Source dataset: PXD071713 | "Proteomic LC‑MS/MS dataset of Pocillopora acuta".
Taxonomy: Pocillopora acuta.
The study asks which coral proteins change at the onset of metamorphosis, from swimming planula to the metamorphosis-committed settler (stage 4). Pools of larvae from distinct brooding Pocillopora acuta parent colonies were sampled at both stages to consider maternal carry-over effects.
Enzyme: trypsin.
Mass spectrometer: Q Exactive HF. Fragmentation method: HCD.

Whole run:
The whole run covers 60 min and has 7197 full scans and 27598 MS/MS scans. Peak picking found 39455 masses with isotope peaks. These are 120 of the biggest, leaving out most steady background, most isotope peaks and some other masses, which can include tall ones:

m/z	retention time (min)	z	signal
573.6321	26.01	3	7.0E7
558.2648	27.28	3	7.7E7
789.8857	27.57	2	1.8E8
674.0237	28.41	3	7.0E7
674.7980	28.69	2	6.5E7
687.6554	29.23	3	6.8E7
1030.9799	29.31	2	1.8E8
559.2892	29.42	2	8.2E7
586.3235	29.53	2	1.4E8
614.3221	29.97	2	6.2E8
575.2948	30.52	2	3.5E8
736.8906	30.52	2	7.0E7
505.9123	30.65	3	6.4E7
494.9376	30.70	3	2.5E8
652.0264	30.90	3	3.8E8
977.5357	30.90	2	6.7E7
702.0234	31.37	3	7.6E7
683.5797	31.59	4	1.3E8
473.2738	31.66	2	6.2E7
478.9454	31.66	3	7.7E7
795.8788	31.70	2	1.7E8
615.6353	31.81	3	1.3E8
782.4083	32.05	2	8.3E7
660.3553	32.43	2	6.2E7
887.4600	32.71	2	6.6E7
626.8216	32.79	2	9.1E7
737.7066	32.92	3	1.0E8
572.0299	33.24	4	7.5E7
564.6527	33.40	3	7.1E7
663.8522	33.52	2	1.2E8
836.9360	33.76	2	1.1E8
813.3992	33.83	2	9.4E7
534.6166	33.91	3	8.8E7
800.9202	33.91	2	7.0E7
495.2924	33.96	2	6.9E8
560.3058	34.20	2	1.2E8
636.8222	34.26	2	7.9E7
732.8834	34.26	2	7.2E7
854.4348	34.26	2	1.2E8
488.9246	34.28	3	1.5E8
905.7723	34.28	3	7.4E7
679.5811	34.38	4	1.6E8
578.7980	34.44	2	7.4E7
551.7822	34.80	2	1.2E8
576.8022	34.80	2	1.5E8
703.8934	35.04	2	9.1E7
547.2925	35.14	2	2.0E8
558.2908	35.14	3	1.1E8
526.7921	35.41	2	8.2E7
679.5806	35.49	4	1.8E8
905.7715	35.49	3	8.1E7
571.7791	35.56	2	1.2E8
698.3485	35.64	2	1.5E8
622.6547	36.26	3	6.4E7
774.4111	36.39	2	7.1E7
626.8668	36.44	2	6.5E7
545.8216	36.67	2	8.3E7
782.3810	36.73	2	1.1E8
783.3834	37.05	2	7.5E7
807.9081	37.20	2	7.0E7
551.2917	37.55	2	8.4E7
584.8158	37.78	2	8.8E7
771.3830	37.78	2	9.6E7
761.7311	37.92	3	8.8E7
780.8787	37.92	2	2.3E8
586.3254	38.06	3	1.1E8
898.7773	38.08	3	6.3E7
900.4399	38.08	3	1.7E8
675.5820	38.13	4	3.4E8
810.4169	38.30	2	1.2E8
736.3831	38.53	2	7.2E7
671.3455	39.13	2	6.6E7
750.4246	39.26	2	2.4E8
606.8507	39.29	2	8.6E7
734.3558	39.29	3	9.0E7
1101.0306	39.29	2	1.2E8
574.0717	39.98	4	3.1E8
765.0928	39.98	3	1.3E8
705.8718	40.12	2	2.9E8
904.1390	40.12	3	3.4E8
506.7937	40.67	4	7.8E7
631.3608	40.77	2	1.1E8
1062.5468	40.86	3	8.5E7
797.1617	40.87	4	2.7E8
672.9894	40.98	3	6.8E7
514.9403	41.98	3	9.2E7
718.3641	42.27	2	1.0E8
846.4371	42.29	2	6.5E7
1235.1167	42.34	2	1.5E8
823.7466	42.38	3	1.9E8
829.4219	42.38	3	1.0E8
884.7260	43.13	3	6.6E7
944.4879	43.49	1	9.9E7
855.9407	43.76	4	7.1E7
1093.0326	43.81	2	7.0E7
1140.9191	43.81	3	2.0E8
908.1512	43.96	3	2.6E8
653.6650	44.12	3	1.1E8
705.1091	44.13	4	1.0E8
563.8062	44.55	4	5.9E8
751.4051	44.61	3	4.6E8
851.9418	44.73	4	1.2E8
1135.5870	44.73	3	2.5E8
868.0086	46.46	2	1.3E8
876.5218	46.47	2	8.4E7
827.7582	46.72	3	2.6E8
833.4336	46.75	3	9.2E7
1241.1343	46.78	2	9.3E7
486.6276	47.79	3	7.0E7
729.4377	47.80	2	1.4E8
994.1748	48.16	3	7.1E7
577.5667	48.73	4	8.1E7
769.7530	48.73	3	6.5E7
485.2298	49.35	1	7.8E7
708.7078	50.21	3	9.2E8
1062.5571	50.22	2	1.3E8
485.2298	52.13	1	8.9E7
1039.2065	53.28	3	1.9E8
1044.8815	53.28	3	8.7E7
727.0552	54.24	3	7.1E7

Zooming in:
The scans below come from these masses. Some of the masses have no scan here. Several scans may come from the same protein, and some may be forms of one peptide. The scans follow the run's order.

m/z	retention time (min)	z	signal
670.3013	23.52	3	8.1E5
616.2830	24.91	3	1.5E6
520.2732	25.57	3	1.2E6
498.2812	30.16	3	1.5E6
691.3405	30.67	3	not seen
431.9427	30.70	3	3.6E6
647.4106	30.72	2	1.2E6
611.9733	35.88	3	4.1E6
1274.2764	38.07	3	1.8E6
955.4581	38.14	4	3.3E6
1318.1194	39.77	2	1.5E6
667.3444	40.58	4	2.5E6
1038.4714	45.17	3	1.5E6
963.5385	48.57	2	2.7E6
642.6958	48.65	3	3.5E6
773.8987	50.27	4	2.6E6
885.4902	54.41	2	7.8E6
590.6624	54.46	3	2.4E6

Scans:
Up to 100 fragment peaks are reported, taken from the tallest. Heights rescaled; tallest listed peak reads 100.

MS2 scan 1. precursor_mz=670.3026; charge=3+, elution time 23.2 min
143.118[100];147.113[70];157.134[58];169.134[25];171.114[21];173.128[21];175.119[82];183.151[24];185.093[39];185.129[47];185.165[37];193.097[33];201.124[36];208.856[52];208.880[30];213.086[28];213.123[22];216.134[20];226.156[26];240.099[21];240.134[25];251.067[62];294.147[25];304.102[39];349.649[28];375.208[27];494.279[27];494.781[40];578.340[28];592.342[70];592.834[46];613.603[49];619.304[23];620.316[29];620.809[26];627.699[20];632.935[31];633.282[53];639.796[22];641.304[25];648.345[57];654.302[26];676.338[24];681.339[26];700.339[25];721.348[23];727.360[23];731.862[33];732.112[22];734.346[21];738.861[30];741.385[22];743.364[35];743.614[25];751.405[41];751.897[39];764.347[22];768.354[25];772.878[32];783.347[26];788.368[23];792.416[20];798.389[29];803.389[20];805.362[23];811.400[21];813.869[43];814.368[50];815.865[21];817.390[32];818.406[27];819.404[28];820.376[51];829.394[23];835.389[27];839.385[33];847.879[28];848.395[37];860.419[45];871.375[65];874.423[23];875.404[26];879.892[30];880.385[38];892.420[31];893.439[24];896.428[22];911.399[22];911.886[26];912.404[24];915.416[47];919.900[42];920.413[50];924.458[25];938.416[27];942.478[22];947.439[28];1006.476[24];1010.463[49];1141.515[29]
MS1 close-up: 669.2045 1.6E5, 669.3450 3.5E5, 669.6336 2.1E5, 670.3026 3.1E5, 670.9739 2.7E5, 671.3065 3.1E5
Top hit: GIPDGYQHMNGYGSHTFK
Probability correct: 99%
Protein: Catalase (pdam_00001889, A0A3M6TQ41, Pocillopora damicornis)
Interpreted peaks: 143.118 a2; 147.113 y1; 871.375 y15++; 814.368 y14++ 13C; 613.603 y16+++; 1010.463 y9; 813.869 y14++; 919.900 y16++; 1141.515 y10; 676.338 y6; 805.362 y14-NH3++; 639.796 y11++; 911.399 y16-NH3++; 896.428 y8; 171.114 b2

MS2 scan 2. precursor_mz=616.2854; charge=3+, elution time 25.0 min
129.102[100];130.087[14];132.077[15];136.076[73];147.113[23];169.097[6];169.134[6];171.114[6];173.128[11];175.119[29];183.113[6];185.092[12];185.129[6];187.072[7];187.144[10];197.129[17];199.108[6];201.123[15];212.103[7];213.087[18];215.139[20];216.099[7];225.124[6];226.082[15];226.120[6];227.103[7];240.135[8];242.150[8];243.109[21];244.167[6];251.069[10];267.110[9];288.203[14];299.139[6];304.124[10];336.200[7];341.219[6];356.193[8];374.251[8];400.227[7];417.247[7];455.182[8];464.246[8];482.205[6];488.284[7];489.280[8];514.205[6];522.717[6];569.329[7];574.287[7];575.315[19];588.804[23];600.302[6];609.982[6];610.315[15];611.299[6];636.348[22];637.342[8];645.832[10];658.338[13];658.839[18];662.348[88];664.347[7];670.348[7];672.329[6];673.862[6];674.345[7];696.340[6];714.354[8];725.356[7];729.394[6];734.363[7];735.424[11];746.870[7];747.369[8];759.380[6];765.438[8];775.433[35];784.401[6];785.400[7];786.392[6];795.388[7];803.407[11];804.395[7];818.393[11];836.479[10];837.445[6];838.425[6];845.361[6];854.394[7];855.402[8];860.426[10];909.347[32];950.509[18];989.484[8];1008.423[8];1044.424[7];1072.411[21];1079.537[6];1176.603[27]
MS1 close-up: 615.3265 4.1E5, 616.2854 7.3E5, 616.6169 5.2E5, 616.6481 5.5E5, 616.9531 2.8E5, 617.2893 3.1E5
Top hit: M(ox)FDRDGNGYISSAELR
Probability correct: 99%
Protein: EF-hand domain-containing protein (pdam_00003671, A0A3M6V177, Pocillopora damicornis)
Interpreted peaks: 662.348 y6; 136.076 imm. Y; 775.433 y7; 909.347 b8; 175.119 y1; 1072.411 b9; 575.315 y5; 288.203 y2; 455.182 b8++; 1008.423 b9-CH4SO; 488.284 y4; 1044.424 a9; 417.247 y3; 845.361 b8-CH4SO
Another precursor seems to contribute: NQLTTNPENTVFDAKR, charge 3, m/z 616.65; its peaks: 243.109 b2; 356.193 b3; 374.251 y3; 489.280 y4; 636.348 y5; 672.329 b6; 950.509 y8; 1176.603 y10

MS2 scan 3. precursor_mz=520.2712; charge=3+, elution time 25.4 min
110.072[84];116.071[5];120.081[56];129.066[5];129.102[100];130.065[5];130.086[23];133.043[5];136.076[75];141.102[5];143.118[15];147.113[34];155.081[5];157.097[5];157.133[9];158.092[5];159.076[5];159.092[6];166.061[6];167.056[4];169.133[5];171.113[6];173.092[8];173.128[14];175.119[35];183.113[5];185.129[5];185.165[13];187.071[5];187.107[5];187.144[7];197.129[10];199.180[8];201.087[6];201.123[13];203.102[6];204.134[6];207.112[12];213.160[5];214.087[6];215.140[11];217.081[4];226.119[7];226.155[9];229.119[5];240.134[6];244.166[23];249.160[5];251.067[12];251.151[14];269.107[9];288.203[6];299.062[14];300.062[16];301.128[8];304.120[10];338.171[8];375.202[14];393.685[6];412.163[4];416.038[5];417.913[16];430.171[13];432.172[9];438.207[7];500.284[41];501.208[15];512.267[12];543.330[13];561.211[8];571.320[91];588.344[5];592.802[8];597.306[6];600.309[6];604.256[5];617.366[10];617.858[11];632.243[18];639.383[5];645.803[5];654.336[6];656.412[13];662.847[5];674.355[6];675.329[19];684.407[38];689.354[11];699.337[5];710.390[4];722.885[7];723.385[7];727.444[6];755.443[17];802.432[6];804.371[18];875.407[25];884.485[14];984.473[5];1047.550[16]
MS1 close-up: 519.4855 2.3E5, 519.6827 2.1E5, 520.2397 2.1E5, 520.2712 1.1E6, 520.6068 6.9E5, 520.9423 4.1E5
Top hit: RLTEALAEYHMPK
Probability correct: 99%
Protein: Catalase (pdam_00001889, A0A3M6TQ41, Pocillopora damicornis)
Interpreted peaks: 129.102 y1-H2O; 571.320 b5; 110.072 imm. H; 136.076 imm. Y; 500.284 b4; 684.407 b6; 147.113 y1; 875.407 y7; 130.086 y1-NH3; 244.166 y2; 675.329 y5; 804.371 y6; 755.443 b7; 1047.550 b9; 501.208 internal AEYH; 375.202 y3; 884.485 b8; 430.171 internal EYH; 656.412 a6; 512.267 y4; 215.140 internal LT; 197.129 internal LT-H2O; 432.172 internal YHM; 157.133 internal AL-CO; 226.155 y2-H2O; 269.107 internal HM; 561.211 internal EYHM; 592.802 b10++; 338.171 y5++; 173.092 internal EA-CO; 301.128 internal YH; 438.207 y7++; 187.144 internal LT-CO; 393.685 y6-H2O++; 201.087 internal EA; 727.444 a7; 185.129 internal AL; 412.163 internal EYH-H2O

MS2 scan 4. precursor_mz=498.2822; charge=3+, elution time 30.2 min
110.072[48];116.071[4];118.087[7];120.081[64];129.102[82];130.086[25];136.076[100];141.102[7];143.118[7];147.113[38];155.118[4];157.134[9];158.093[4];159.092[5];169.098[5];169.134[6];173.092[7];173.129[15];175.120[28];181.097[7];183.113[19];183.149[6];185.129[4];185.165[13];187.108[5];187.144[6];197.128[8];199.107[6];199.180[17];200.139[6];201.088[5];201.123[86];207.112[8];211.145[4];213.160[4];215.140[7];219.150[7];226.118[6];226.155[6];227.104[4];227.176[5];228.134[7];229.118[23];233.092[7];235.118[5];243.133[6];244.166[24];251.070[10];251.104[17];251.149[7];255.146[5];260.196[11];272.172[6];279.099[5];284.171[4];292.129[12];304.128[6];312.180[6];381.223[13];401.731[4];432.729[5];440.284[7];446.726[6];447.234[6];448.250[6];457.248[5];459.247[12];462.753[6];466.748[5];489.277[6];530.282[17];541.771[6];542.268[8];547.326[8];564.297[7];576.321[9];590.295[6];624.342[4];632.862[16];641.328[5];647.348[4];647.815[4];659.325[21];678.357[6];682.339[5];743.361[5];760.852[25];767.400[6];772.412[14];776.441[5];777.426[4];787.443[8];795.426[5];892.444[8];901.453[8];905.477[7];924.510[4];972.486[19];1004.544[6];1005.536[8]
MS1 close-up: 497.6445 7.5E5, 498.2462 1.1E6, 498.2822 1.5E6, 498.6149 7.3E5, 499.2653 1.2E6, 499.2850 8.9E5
Top hit: DLLNLHHNYIIK
Probability correct: 99%
Protein: UDP-N-acetylglucosamine diphosphorylase (PMEA_00007147, A0AAU9WLH1, Pocillopora meandrina)
Interpreted peaks: 136.076 imm. Y; 201.123 a2; 129.102 y1-H2O; 110.072 imm. H; 147.113 y1; 130.086 y1-NH3; 229.118 b2; 632.862 y10++; 260.196 y2; 576.321 y9++; 787.443 y6; 187.144 y3++; 462.753 y7++; 924.510 y7; 624.342 y10-NH3++
Another precursor seems to contribute: LDYQAEIEAFHR, charge 3, m/z 497.91; its peaks: 175.120 y1; 312.180 y2; 459.247 y3; 530.282 y4; 659.325 y5; 772.412 y6; 901.453 y7; 972.486 y8

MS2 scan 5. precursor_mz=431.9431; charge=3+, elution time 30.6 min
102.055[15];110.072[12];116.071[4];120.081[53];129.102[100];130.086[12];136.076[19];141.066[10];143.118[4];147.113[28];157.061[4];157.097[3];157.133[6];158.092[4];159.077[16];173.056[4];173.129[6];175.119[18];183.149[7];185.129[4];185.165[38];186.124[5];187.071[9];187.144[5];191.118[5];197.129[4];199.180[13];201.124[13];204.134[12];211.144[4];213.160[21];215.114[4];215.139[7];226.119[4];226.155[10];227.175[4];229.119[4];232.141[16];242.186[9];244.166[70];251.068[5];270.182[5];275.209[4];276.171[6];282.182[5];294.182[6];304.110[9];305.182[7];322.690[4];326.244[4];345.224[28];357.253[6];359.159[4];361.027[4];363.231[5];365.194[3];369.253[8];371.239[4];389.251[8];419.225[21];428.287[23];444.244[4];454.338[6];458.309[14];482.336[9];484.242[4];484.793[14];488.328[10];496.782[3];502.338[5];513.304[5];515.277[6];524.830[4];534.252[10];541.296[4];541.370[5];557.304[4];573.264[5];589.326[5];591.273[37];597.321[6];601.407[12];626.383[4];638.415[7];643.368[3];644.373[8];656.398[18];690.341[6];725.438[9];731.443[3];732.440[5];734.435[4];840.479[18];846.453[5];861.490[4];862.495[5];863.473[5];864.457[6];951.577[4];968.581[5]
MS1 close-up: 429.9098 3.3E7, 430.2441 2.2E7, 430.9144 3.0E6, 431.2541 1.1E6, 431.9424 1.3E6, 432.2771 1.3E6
Top hit: VLLKDSPIALPK
Probability correct: 99%
Protein: Uncharacterized protein (PMEA_00000450, A0AAU9VQF5, Pocillopora meandrina)
Interpreted peaks: 129.102 y1-H2O; 244.166 y2; 185.165 a2; 147.113 y1; 428.287 y4; 213.160 b2; 656.398 b6; 840.479 y8; 484.793 y9++; 130.086 y1-NH3; 226.155 y2-H2O; 454.338 b4; 357.253 y3; 541.370 y5; 282.182 internal PIA; 363.231 y7++; 968.581 y9; 326.244 b3; 444.244 internal LKDS

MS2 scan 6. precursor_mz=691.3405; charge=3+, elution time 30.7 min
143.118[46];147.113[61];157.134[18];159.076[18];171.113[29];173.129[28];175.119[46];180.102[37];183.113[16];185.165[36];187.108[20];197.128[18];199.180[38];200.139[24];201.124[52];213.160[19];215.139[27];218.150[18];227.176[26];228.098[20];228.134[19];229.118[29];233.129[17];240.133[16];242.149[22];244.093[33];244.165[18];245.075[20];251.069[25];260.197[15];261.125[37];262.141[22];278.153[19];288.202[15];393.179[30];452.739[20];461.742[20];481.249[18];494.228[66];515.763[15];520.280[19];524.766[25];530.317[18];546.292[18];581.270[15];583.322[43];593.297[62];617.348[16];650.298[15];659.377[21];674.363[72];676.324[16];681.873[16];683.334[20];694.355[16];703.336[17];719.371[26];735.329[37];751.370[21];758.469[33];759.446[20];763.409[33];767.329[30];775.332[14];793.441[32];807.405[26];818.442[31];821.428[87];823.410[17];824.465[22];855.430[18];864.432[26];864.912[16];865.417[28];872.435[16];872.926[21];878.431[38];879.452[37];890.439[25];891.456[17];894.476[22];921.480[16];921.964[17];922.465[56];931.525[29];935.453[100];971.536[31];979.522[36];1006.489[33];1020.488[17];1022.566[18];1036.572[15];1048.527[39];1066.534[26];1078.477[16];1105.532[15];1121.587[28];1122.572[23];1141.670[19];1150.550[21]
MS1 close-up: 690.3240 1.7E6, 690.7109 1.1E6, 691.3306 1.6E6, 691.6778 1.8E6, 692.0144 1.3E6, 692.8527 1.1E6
Top hit: RPYISGFTGSAGDAVVTMDK
Probability correct: 99%
Protein: Uncharacterized protein (PMEA_00000450, A0AAU9VQF5, Pocillopora meandrina)
Interpreted peaks: 935.453 y9; 821.428 b7; 674.363 b6; 494.228 y4; 593.297 y5; 147.113 y1; 1048.527 b10-H2O; 878.431 y8; 1006.489 y10; 244.093 internal AGD; 763.409 y7; 793.441 a7; 393.179 y3; 1066.534 b10; 524.766 b10-H2O++; 262.141 y2; 1150.550 y12; 461.742 b8++; 452.739 b8-H2O++; 481.249 b9-H2O++; 617.348 b5

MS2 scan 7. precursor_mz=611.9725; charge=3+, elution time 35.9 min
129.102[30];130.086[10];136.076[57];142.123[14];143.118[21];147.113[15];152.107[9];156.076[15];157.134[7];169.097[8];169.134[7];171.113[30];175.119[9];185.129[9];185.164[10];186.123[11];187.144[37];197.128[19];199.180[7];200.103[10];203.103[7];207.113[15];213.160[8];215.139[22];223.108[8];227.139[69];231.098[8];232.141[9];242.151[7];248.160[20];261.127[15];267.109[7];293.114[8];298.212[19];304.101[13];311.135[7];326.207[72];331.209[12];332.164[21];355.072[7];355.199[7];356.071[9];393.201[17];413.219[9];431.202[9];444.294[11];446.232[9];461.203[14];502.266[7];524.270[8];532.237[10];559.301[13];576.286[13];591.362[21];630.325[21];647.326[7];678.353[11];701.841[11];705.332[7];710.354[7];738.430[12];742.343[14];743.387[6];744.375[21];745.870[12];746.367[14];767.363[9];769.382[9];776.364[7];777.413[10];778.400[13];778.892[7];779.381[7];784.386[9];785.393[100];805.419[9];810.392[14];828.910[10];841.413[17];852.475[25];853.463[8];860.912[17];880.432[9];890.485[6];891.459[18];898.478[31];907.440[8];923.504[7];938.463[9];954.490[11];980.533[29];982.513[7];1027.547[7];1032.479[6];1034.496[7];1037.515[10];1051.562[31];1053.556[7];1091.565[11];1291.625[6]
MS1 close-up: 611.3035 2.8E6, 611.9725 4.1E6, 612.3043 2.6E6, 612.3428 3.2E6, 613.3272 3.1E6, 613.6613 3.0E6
Top hit: LTEAQAEHIVAM(ox)FETK
Probability correct: 99%
Protein: EF-hand domain-containing protein (pdam_00003671, A0A3M6V177, Pocillopora damicornis)
Interpreted peaks: 187.144 a2; 129.102 y1-H2O; 215.139 b2; 248.160 y2; 197.128 b2-H2O; 841.413 y7; 860.912 y15++; 147.113 y1; 746.367 y13++ 13C; 742.343 y6; 810.392 y14++; 745.870 y13++; 1091.565 y9; 678.353 y12-CH4SO++; 701.841 y12-NH3++; 954.490 y8; 130.086 y1-NH3; 777.413 y7-CH4SO; 828.910 y15-CH4SO++; 524.270 y4; 710.354 y12++; 1291.625 y11

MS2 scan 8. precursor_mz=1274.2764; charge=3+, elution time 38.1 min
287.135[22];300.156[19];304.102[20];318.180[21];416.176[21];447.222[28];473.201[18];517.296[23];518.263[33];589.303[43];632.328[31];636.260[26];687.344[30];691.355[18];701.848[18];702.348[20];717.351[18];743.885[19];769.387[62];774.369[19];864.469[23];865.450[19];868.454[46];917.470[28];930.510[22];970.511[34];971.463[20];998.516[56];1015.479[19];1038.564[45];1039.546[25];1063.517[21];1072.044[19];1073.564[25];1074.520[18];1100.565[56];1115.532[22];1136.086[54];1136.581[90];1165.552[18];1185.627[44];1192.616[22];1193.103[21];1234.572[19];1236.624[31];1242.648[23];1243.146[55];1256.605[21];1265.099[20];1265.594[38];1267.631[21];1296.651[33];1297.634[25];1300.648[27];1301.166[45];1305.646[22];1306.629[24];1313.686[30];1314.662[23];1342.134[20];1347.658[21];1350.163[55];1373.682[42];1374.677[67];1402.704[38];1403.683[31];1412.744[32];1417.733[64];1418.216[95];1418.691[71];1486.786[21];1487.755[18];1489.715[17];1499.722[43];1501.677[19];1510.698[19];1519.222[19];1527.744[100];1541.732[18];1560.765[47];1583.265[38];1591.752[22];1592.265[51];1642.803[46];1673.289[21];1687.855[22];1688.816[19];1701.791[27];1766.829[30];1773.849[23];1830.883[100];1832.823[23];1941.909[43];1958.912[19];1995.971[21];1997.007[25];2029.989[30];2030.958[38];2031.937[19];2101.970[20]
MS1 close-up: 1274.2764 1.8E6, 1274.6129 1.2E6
Top hit: SAQEGYQ(deam)GYSFDTIAGFGPNGAIIHYRPEESTNLK isolated at M+2
Probability correct: 55%
Runners-up: SAQEGYQGYSFDTIAGFGPNGAIIHYRPEESTNLK isolated at M+3 (prob. 30%)
The 1 Da shift has two readings: isotope or deamidation.
Protein: Uncharacterized protein (PMEA_00000450, A0AAU9VQF5, Pocillopora meandrina)
Interpreted peaks for the leading candidate: 1527.744 y28++; 1830.883 y33++; 1136.581 y21++ 13C; 1374.677 y11 13C; 1417.733 y26++; 998.516 y18++; 1100.565 y20++; 1243.146 y23++; 1136.086 y21++; 1592.265 y29++; 1373.682 y11; 1583.265 y29-H2O++; 1236.624 y10; 1766.829 y32++; 687.344 y11++; 917.470 y8; 1300.648 y24++; 636.260 b6; 1073.564 y9; 864.469 y15++; 287.135 b3; 1192.616 y22++; 1063.517 y19-NH3++; 1486.786 y12; 416.176 b4; 1072.044 y19++; 1519.222 y28-NH3++; 743.885 y12++; 691.355 y6; 473.201 b5

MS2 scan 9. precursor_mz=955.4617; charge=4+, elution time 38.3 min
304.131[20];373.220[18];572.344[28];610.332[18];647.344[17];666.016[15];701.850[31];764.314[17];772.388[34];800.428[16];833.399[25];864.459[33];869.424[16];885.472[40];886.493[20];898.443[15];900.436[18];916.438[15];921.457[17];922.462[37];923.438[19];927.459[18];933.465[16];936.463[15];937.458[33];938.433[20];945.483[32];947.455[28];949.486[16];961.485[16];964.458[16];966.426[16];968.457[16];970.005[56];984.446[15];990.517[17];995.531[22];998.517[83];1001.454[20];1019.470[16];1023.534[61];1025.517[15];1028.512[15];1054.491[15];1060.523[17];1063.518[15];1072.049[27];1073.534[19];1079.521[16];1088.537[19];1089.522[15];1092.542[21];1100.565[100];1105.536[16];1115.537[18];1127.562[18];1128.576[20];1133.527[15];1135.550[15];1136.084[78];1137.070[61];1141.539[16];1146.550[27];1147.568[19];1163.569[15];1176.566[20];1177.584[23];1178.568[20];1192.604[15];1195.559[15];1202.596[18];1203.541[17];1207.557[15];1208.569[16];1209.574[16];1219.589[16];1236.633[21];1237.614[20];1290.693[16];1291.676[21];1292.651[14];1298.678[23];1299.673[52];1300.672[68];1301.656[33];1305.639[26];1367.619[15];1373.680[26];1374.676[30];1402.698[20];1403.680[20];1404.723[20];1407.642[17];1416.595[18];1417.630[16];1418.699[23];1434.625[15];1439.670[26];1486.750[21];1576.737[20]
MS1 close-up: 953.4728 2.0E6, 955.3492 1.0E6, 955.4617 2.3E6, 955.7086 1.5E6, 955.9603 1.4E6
Top hit: SAQEGYQGYSFDTIAGFGPNGAIIHYRPEESTNLK isolated at M+1
Probability correct: 90%
Protein: Uncharacterized protein (PMEA_00000450, A0AAU9VQF5, Pocillopora meandrina)
Interpreted peaks: 1100.565 y20++; 998.517 y18++; 1136.084 y21++; 1300.672 y24++; 970.005 y17++; 864.459 y15++; 945.483 y26+++; 1374.676 y11 13C; 1072.049 y19++; 1373.680 y11; 1291.676 y24-H2O++; 1486.750 y12; 1236.633 y10; 1127.562 y21-NH3++; 900.436 y8-NH3; 1416.595 b13-H2O; 764.314 b7; 1219.589 y10-NH3; 800.428 y13++; 961.485 y17-NH3++; 666.016 y18+++; 1063.518 y19-NH3++; 1192.604 y22++

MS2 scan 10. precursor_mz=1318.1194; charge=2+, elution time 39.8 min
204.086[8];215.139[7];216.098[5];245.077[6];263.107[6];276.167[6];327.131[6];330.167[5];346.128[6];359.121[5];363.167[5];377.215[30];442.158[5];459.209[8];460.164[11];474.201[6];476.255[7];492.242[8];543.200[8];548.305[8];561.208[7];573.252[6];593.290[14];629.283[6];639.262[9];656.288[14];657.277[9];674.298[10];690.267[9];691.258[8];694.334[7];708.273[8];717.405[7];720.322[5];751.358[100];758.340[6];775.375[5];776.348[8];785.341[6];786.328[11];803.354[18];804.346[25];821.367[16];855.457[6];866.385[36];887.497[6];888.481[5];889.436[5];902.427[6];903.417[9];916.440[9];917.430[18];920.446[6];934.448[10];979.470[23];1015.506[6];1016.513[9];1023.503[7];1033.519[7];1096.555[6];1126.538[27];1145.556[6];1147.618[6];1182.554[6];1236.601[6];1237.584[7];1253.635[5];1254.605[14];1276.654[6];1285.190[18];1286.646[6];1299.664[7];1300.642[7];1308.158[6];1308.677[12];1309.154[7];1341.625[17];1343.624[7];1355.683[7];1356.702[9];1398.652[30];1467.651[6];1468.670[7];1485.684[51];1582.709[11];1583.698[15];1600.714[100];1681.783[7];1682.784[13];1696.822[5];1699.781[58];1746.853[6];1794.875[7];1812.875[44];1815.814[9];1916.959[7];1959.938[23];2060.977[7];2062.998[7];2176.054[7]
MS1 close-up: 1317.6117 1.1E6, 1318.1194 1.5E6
Top hit: ITDENTFLVDSGSQFLDGTTDTTR isolated at M+2
Probability correct: 99%
Protein: Uncharacterized protein (PMEA_00000450, A0AAU9VQF5, Pocillopora meandrina)
Interpreted peaks: 751.358 y7; 1600.714 y15; 1699.781 y16; 1485.684 y14; 1812.875 y17; 866.385 y8; 1398.652 y13; 377.215 y3; 1126.538 y10; 804.346 b7-NH3; 979.470 y9; 1959.938 y18; 803.354 b7-H2O; 917.430 b8-NH3; 1341.625 y12; 821.367 b7; 1254.605 y11; 656.288 b6-H2O; 593.290 y5; 1682.784 y16-H2O 13C; 1582.709 y15-H2O; 934.448 b8; 674.298 b6; 916.440 b8-H2O; 657.277 b6-NH3; 1016.513 b9-H2O 13C; 492.242 y4; 459.209 b4; 2060.977 y19; 694.334 y6; 1681.783 y16-H2O; 215.139 b2; 1033.519 b9; 1015.506 b9-H2O; 276.167 y2; 245.077 internal DE; 573.252 b5; 216.098 internal NT; 363.167 internal NTF; 359.121 internal DEN; 330.167 b3

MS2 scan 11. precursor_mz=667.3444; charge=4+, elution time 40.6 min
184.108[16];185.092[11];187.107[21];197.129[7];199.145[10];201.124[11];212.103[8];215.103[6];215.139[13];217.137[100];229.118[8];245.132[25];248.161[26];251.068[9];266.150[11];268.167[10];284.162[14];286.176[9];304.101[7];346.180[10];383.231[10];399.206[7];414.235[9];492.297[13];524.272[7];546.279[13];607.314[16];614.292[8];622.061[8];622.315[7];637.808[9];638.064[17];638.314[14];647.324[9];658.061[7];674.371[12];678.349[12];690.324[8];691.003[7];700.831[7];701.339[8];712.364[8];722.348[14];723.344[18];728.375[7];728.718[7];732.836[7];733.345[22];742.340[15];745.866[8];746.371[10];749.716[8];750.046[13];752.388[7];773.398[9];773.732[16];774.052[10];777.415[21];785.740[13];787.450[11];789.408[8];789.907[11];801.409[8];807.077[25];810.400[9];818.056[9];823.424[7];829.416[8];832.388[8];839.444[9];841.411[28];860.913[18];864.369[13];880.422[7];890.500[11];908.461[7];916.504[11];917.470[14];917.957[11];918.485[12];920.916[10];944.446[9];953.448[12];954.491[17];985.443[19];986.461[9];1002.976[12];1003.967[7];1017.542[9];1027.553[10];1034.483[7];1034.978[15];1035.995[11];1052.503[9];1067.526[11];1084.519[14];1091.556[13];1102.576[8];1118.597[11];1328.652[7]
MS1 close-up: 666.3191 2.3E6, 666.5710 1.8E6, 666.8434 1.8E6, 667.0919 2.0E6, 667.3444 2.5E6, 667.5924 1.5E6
Top hit: MLTALGDKLTEAQAEHIVAM(ox)FETK isolated at M+3
Probability correct: 99%
Protein: EF-hand domain-containing protein (pdam_00003671, A0A3M6V177, Pocillopora damicornis)
Interpreted peaks: 217.137 a2; 841.411 y7; 248.161 y2; 807.077 y22+++; 245.132 b2; 777.415 y7-CH4SO; 860.913 y15++; 954.491 y8; 773.732 y21+++ 13C; 742.340 y6; 917.470 y16++; 638.314 y11-NH3++ 13C; 546.279 y9++; 1091.556 y9; 750.046 y20+++ 13C; 678.349 b13-NH3++; 1067.526 y19++; 890.500 y8-CH4SO; 268.167 internal LTA-H2O; 746.371 y13++ 13C; 1027.553 b10-NH3; 346.180 b3; 773.398 y21+++; 414.235 internal LGDK; 286.176 internal LTA; 637.808 y11-NH3++; 810.400 y14++; 749.716 y20+++; 745.866 y13++; 701.339 y12-H2O++; 524.272 y4; 399.206 b4-H2O; 908.461 y16-H2O++

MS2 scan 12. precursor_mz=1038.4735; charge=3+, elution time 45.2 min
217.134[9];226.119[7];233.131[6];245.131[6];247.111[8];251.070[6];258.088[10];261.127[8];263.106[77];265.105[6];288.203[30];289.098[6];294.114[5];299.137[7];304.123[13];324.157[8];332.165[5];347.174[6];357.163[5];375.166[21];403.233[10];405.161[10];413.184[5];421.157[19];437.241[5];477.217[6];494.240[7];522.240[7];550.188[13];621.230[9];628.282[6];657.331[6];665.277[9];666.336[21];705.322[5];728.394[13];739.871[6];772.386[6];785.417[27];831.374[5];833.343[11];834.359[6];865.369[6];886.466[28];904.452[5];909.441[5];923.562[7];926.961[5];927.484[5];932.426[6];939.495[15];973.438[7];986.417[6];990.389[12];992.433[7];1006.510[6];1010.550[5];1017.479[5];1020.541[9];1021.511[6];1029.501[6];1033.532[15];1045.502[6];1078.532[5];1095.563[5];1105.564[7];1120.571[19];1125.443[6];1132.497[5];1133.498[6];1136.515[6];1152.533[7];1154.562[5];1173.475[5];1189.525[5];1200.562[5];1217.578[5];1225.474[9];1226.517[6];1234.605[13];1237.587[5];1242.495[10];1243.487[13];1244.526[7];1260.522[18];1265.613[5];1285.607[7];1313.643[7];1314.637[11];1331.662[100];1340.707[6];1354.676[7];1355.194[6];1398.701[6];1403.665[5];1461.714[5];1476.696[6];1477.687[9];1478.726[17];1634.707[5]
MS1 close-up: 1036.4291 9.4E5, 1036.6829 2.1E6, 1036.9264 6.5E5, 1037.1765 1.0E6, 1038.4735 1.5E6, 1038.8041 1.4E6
Top hit: DGPQTFDNQEGAPNYFPNSFTGPLDDLR isolated at M+1
Probability correct: 90%
Protein: Catalase (pdam_00001889, A0A3M6TQ41, Pocillopora damicornis)
Interpreted peaks: 1331.662 y12; 288.203 y2; 886.466 y8; 785.417 y7; 375.166 internal PNY; 666.336 y12++; 1120.571 y10; 1260.522 b12; 1478.726 y13; 1033.532 y9; 1234.605 y11; 1243.487 b12-NH3; 728.394 y6; 1314.637 y12-NH3; 403.233 y3; 1242.495 b12-H2O; 1313.643 y12-H2O; 226.119 internal GAP; 522.240 internal PNYF; 299.137 internal PNS; 628.282 b6-H2O; 739.871 y13++; 657.331 y12-H2O++; 1461.714 y13-NH3; 1217.578 y11-NH3; 926.961 y16++

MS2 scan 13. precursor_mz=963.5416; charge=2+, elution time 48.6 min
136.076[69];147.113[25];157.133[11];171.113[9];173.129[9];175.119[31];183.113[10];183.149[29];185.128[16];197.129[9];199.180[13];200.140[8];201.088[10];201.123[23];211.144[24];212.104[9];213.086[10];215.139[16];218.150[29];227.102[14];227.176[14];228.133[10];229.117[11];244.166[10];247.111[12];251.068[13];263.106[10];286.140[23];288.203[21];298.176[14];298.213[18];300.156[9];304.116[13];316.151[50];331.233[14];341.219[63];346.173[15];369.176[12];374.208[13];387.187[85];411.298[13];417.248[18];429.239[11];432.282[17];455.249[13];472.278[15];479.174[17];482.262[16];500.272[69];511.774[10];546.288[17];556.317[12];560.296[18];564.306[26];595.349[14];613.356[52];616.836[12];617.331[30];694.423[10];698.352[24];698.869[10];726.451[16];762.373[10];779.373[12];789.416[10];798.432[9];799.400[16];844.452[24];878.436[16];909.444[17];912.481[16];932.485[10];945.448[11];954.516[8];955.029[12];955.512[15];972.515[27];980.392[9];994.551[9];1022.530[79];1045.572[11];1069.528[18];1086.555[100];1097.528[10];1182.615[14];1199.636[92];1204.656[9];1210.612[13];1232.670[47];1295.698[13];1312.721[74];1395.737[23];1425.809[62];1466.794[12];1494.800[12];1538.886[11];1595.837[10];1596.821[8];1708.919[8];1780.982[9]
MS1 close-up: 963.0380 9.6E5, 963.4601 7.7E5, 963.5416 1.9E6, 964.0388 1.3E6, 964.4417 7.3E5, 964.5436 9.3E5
Top hit: RVTFEEFLPIYVTLAK
Probability correct: 99%
Protein: EF-hand domain-containing protein (pdam_00003671, A0A3M6V177, Pocillopora damicornis)
Interpreted peaks: 1022.530 b8; 136.076 imm. Y; 1232.670 b10; 218.150 y2; 147.113 y1; 201.123 y2-NH3; 1395.737 b11; 560.296 b9++; 432.282 y4; 909.444 b7; 331.233 y3; 374.208 internal PIY; 955.029 p-NH3++; 1494.800 b12; 616.836 b10++; 511.774 b8++; 1595.837 b13; 694.423 y6; 789.416 b13-H2O++; 762.373 b6; 798.432 b13++; 1708.919 b14; 200.140 y2-H2O
Another precursor seems to contribute: SDIAILLINQNIAEEIR, charge 2, m/z 963.04; its peaks: 175.119 y1; 288.203 y2; 316.151 b3; 387.187 b4; 417.248 y3; 500.272 b5; 546.288 y4; 613.356 b6; 844.452 y7; 972.515 y8; 1086.555 y9; 1199.636 y10; 1312.721 y11; 1425.809 y12; 1538.886 y13

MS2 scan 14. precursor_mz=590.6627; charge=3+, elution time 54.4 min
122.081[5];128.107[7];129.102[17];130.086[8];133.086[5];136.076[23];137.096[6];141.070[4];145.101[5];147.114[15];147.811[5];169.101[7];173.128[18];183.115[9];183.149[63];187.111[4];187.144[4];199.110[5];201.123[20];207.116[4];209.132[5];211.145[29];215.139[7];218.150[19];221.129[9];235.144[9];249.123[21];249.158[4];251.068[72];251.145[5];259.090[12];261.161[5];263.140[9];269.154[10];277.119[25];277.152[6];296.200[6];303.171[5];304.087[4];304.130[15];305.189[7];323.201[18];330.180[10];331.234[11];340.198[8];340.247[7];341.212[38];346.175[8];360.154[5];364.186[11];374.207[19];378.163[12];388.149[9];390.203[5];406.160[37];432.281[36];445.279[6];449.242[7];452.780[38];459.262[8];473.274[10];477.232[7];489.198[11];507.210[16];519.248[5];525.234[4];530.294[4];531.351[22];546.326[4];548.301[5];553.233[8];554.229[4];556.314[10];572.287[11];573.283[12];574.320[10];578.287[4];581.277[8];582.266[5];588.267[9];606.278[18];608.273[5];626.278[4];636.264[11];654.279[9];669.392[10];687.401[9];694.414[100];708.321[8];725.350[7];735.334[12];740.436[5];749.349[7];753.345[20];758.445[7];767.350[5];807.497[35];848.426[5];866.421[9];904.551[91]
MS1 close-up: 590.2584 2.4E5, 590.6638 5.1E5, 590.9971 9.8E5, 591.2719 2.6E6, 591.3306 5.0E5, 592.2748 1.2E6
Against scan 13, this peptide measures about 156.10 Da lighter. Recurring here: that scan's y1, y2, y3, y4 and y6. Shifted by that mass: scan 13's b6 to 606.278 (b5 here), b7 to 753.345 (b6 here), b8 to 866.421 (b7 here).
Top hit: VTFEEFLPIYVTLAK
Probability correct: 99%
Protein: EF-hand domain-containing protein (pdam_00003671, A0A3M6V177, Pocillopora damicornis)
Interpreted peaks: 694.414 y6; 904.551 y8; 452.780 y8++; 406.160 internal FEE; 432.281 y4; 807.497 y7; 136.076 imm. Y; 531.351 y5; 201.123 b2; 753.345 b6; 218.150 y2; 374.207 internal PIY; 606.278 b5; 173.128 a2; 129.102 y1-H2O; 507.210 internal TFEE; 147.114 y1; 378.163 internal TFE; 735.334 b6-H2O; 331.234 y3; 364.186 internal YVT; 574.320 internal PIYVT; 330.180 b3-H2O; 473.274 internal PIYV; 866.421 b7; 183.115 b2-H2O; 388.149 internal FEE-H2O; 588.267 b5-H2O; 346.175 internal YVT-H2O; 553.233 internal FEEF; 130.086 y1-NH3; 449.242 a4; 725.350 a6; 477.232 b4; 848.426 b7-H2O; 390.203 internal EFL; 360.154 internal TFE-H2O; 519.248 internal EEFL

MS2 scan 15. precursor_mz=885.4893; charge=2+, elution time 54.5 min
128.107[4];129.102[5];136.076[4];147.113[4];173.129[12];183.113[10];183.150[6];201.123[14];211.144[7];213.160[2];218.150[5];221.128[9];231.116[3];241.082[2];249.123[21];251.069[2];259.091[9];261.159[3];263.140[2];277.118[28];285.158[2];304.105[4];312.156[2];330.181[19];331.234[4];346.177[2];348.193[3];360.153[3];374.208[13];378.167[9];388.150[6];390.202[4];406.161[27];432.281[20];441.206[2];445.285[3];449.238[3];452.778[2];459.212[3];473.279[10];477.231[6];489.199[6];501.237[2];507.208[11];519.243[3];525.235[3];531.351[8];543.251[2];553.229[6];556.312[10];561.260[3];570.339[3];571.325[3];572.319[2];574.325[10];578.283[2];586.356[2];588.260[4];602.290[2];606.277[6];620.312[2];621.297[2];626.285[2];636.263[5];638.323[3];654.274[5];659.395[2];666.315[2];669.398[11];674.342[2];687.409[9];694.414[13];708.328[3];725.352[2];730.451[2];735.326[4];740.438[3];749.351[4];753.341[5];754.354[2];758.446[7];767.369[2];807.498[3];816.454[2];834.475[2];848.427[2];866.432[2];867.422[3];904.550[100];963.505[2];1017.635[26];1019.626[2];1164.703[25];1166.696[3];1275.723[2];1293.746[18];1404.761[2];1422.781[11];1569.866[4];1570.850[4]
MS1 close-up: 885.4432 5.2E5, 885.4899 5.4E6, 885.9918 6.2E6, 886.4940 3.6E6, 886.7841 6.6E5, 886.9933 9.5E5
The same neutral mass as scan 14, in a different charge state and at about the same time. The peaks in common include that scan's y2, y3, y4, y5, y6, y7, y8 and y8++.
Top hit: VTFEEFLPIYVTLAK
Probability correct: 99%
Protein: EF-hand domain-containing protein (pdam_00003671, A0A3M6V177, Pocillopora damicornis)
Interpreted peaks: 904.550 y8; 277.118 internal FE; 406.161 internal FEE; 1017.635 y9; 1164.703 y10; 249.123 internal TF; 432.281 y4; 330.181 b3-H2O; 1293.746 y11; 201.123 b2; 374.208 internal PIY; 694.414 y6; 173.129 a2; 1422.781 y12; 507.208 internal TFEE; 183.113 b2-H2O; 473.279 internal PIYV; 574.325 internal PIYVT; 221.128 internal TF-CO; 378.167 internal TFE; 259.091 internal EE; 687.409 internal PIYVTL; 531.351 y5; 211.144 internal LP; 388.150 internal FEE-H2O; 183.150 internal LP-CO; 553.229 internal FEEF; 606.277 b5; 477.231 b4; 218.150 y2; 753.341 b6; 129.102 y1-H2O; 1569.866 y13; 390.202 internal EFL; 147.113 y1; 136.076 imm. Y; 331.234 y3; 449.238 a4; 360.153 internal TFE-H2O; 807.498 y7; 519.243 internal EEFL; 261.159 internal FL; 348.193 b3; 725.352 a6; 452.778 y8++; 578.283 a5; 866.432 b7; 263.140 internal YV; 241.082 internal EE-H2O; 848.427 b7-H2O

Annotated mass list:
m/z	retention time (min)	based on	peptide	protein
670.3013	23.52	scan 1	GIPDGYQHMNGYGSHTFK	Catalase (A0A3M6TQ41)
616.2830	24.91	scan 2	M(ox)FDRDGNGYISSAELR	EF-hand domain-containing protein (A0A3M6V177)
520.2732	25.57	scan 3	RLTEALAEYHMPK	Catalase (A0A3M6TQ41)
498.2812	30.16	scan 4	DLLNLHHNYIIK	UDP-N-acetylglucosamine diphosphorylase (A0AAU9WLH1)
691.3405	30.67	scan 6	RPYISGFTGSAGDAVVTMDK	Uncharacterized protein (A0AAU9VQF5)
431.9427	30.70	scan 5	VLLKDSPIALPK	Uncharacterized protein (A0AAU9VQF5)
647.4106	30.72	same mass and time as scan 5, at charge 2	VLLKDSPIALPK	Uncharacterized protein (A0AAU9VQF5)
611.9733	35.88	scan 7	LTEAQAEHIVAM(ox)FETK	EF-hand domain-containing protein (A0A3M6V177)
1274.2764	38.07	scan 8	SAQEGYQ(deam)GYSFDTIAGFGPNGAIIHYRPEESTNLK isolated at M+2 (uncertain)	Uncharacterized protein (A0AAU9VQF5)
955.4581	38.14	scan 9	SAQEGYQGYSFDTIAGFGPNGAIIHYRPEESTNLK isolated at M+1	Uncharacterized protein (A0AAU9VQF5)
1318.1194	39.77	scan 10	ITDENTFLVDSGSQFLDGTTDTTR isolated at M+2	Uncharacterized protein (A0AAU9VQF5)
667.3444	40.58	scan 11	MLTALGDKLTEAQAEHIVAM(ox)FETK isolated at M+3	EF-hand domain-containing protein (A0A3M6V177)
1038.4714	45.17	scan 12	DGPQTFDNQEGAPNYFPNSFTGPLDDLR isolated at M+1	Catalase (A0A3M6TQ41)
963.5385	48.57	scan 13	RVTFEEFLPIYVTLAK	EF-hand domain-containing protein (A0A3M6V177)
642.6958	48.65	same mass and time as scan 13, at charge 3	RVTFEEFLPIYVTLAK	EF-hand domain-containing protein (A0A3M6V177)
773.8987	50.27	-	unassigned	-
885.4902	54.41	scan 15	VTFEEFLPIYVTLAK	EF-hand domain-containing protein (A0A3M6V177)
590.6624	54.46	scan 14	VTFEEFLPIYVTLAK	EF-hand domain-containing protein (A0A3M6V177)

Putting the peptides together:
- Scans 1, 3 and 12: 3 peptides of Catalase (pdam_00001889, A0A3M6TQ41, Pocillopora damicornis). These scans cover residues 201-218, 386-413 and 488-500 of its 508 residues.
- Scans 2, 7, 11, 13, 14 and 15: 5 peptides of EF-hand domain-containing protein (pdam_00003671, A0A3M6V177, Pocillopora damicornis). These scans cover residues 62-77, 92-107 and 109-132 of its 147 residues.
- Scans 5, 6, 8, 9 and 10: 4 peptides of Uncharacterized protein (PMEA_00000450, A0AAU9VQF5, Pocillopora meandrina). These scans cover residues 82-101, 332-343 and 397-455 of its 678 residues.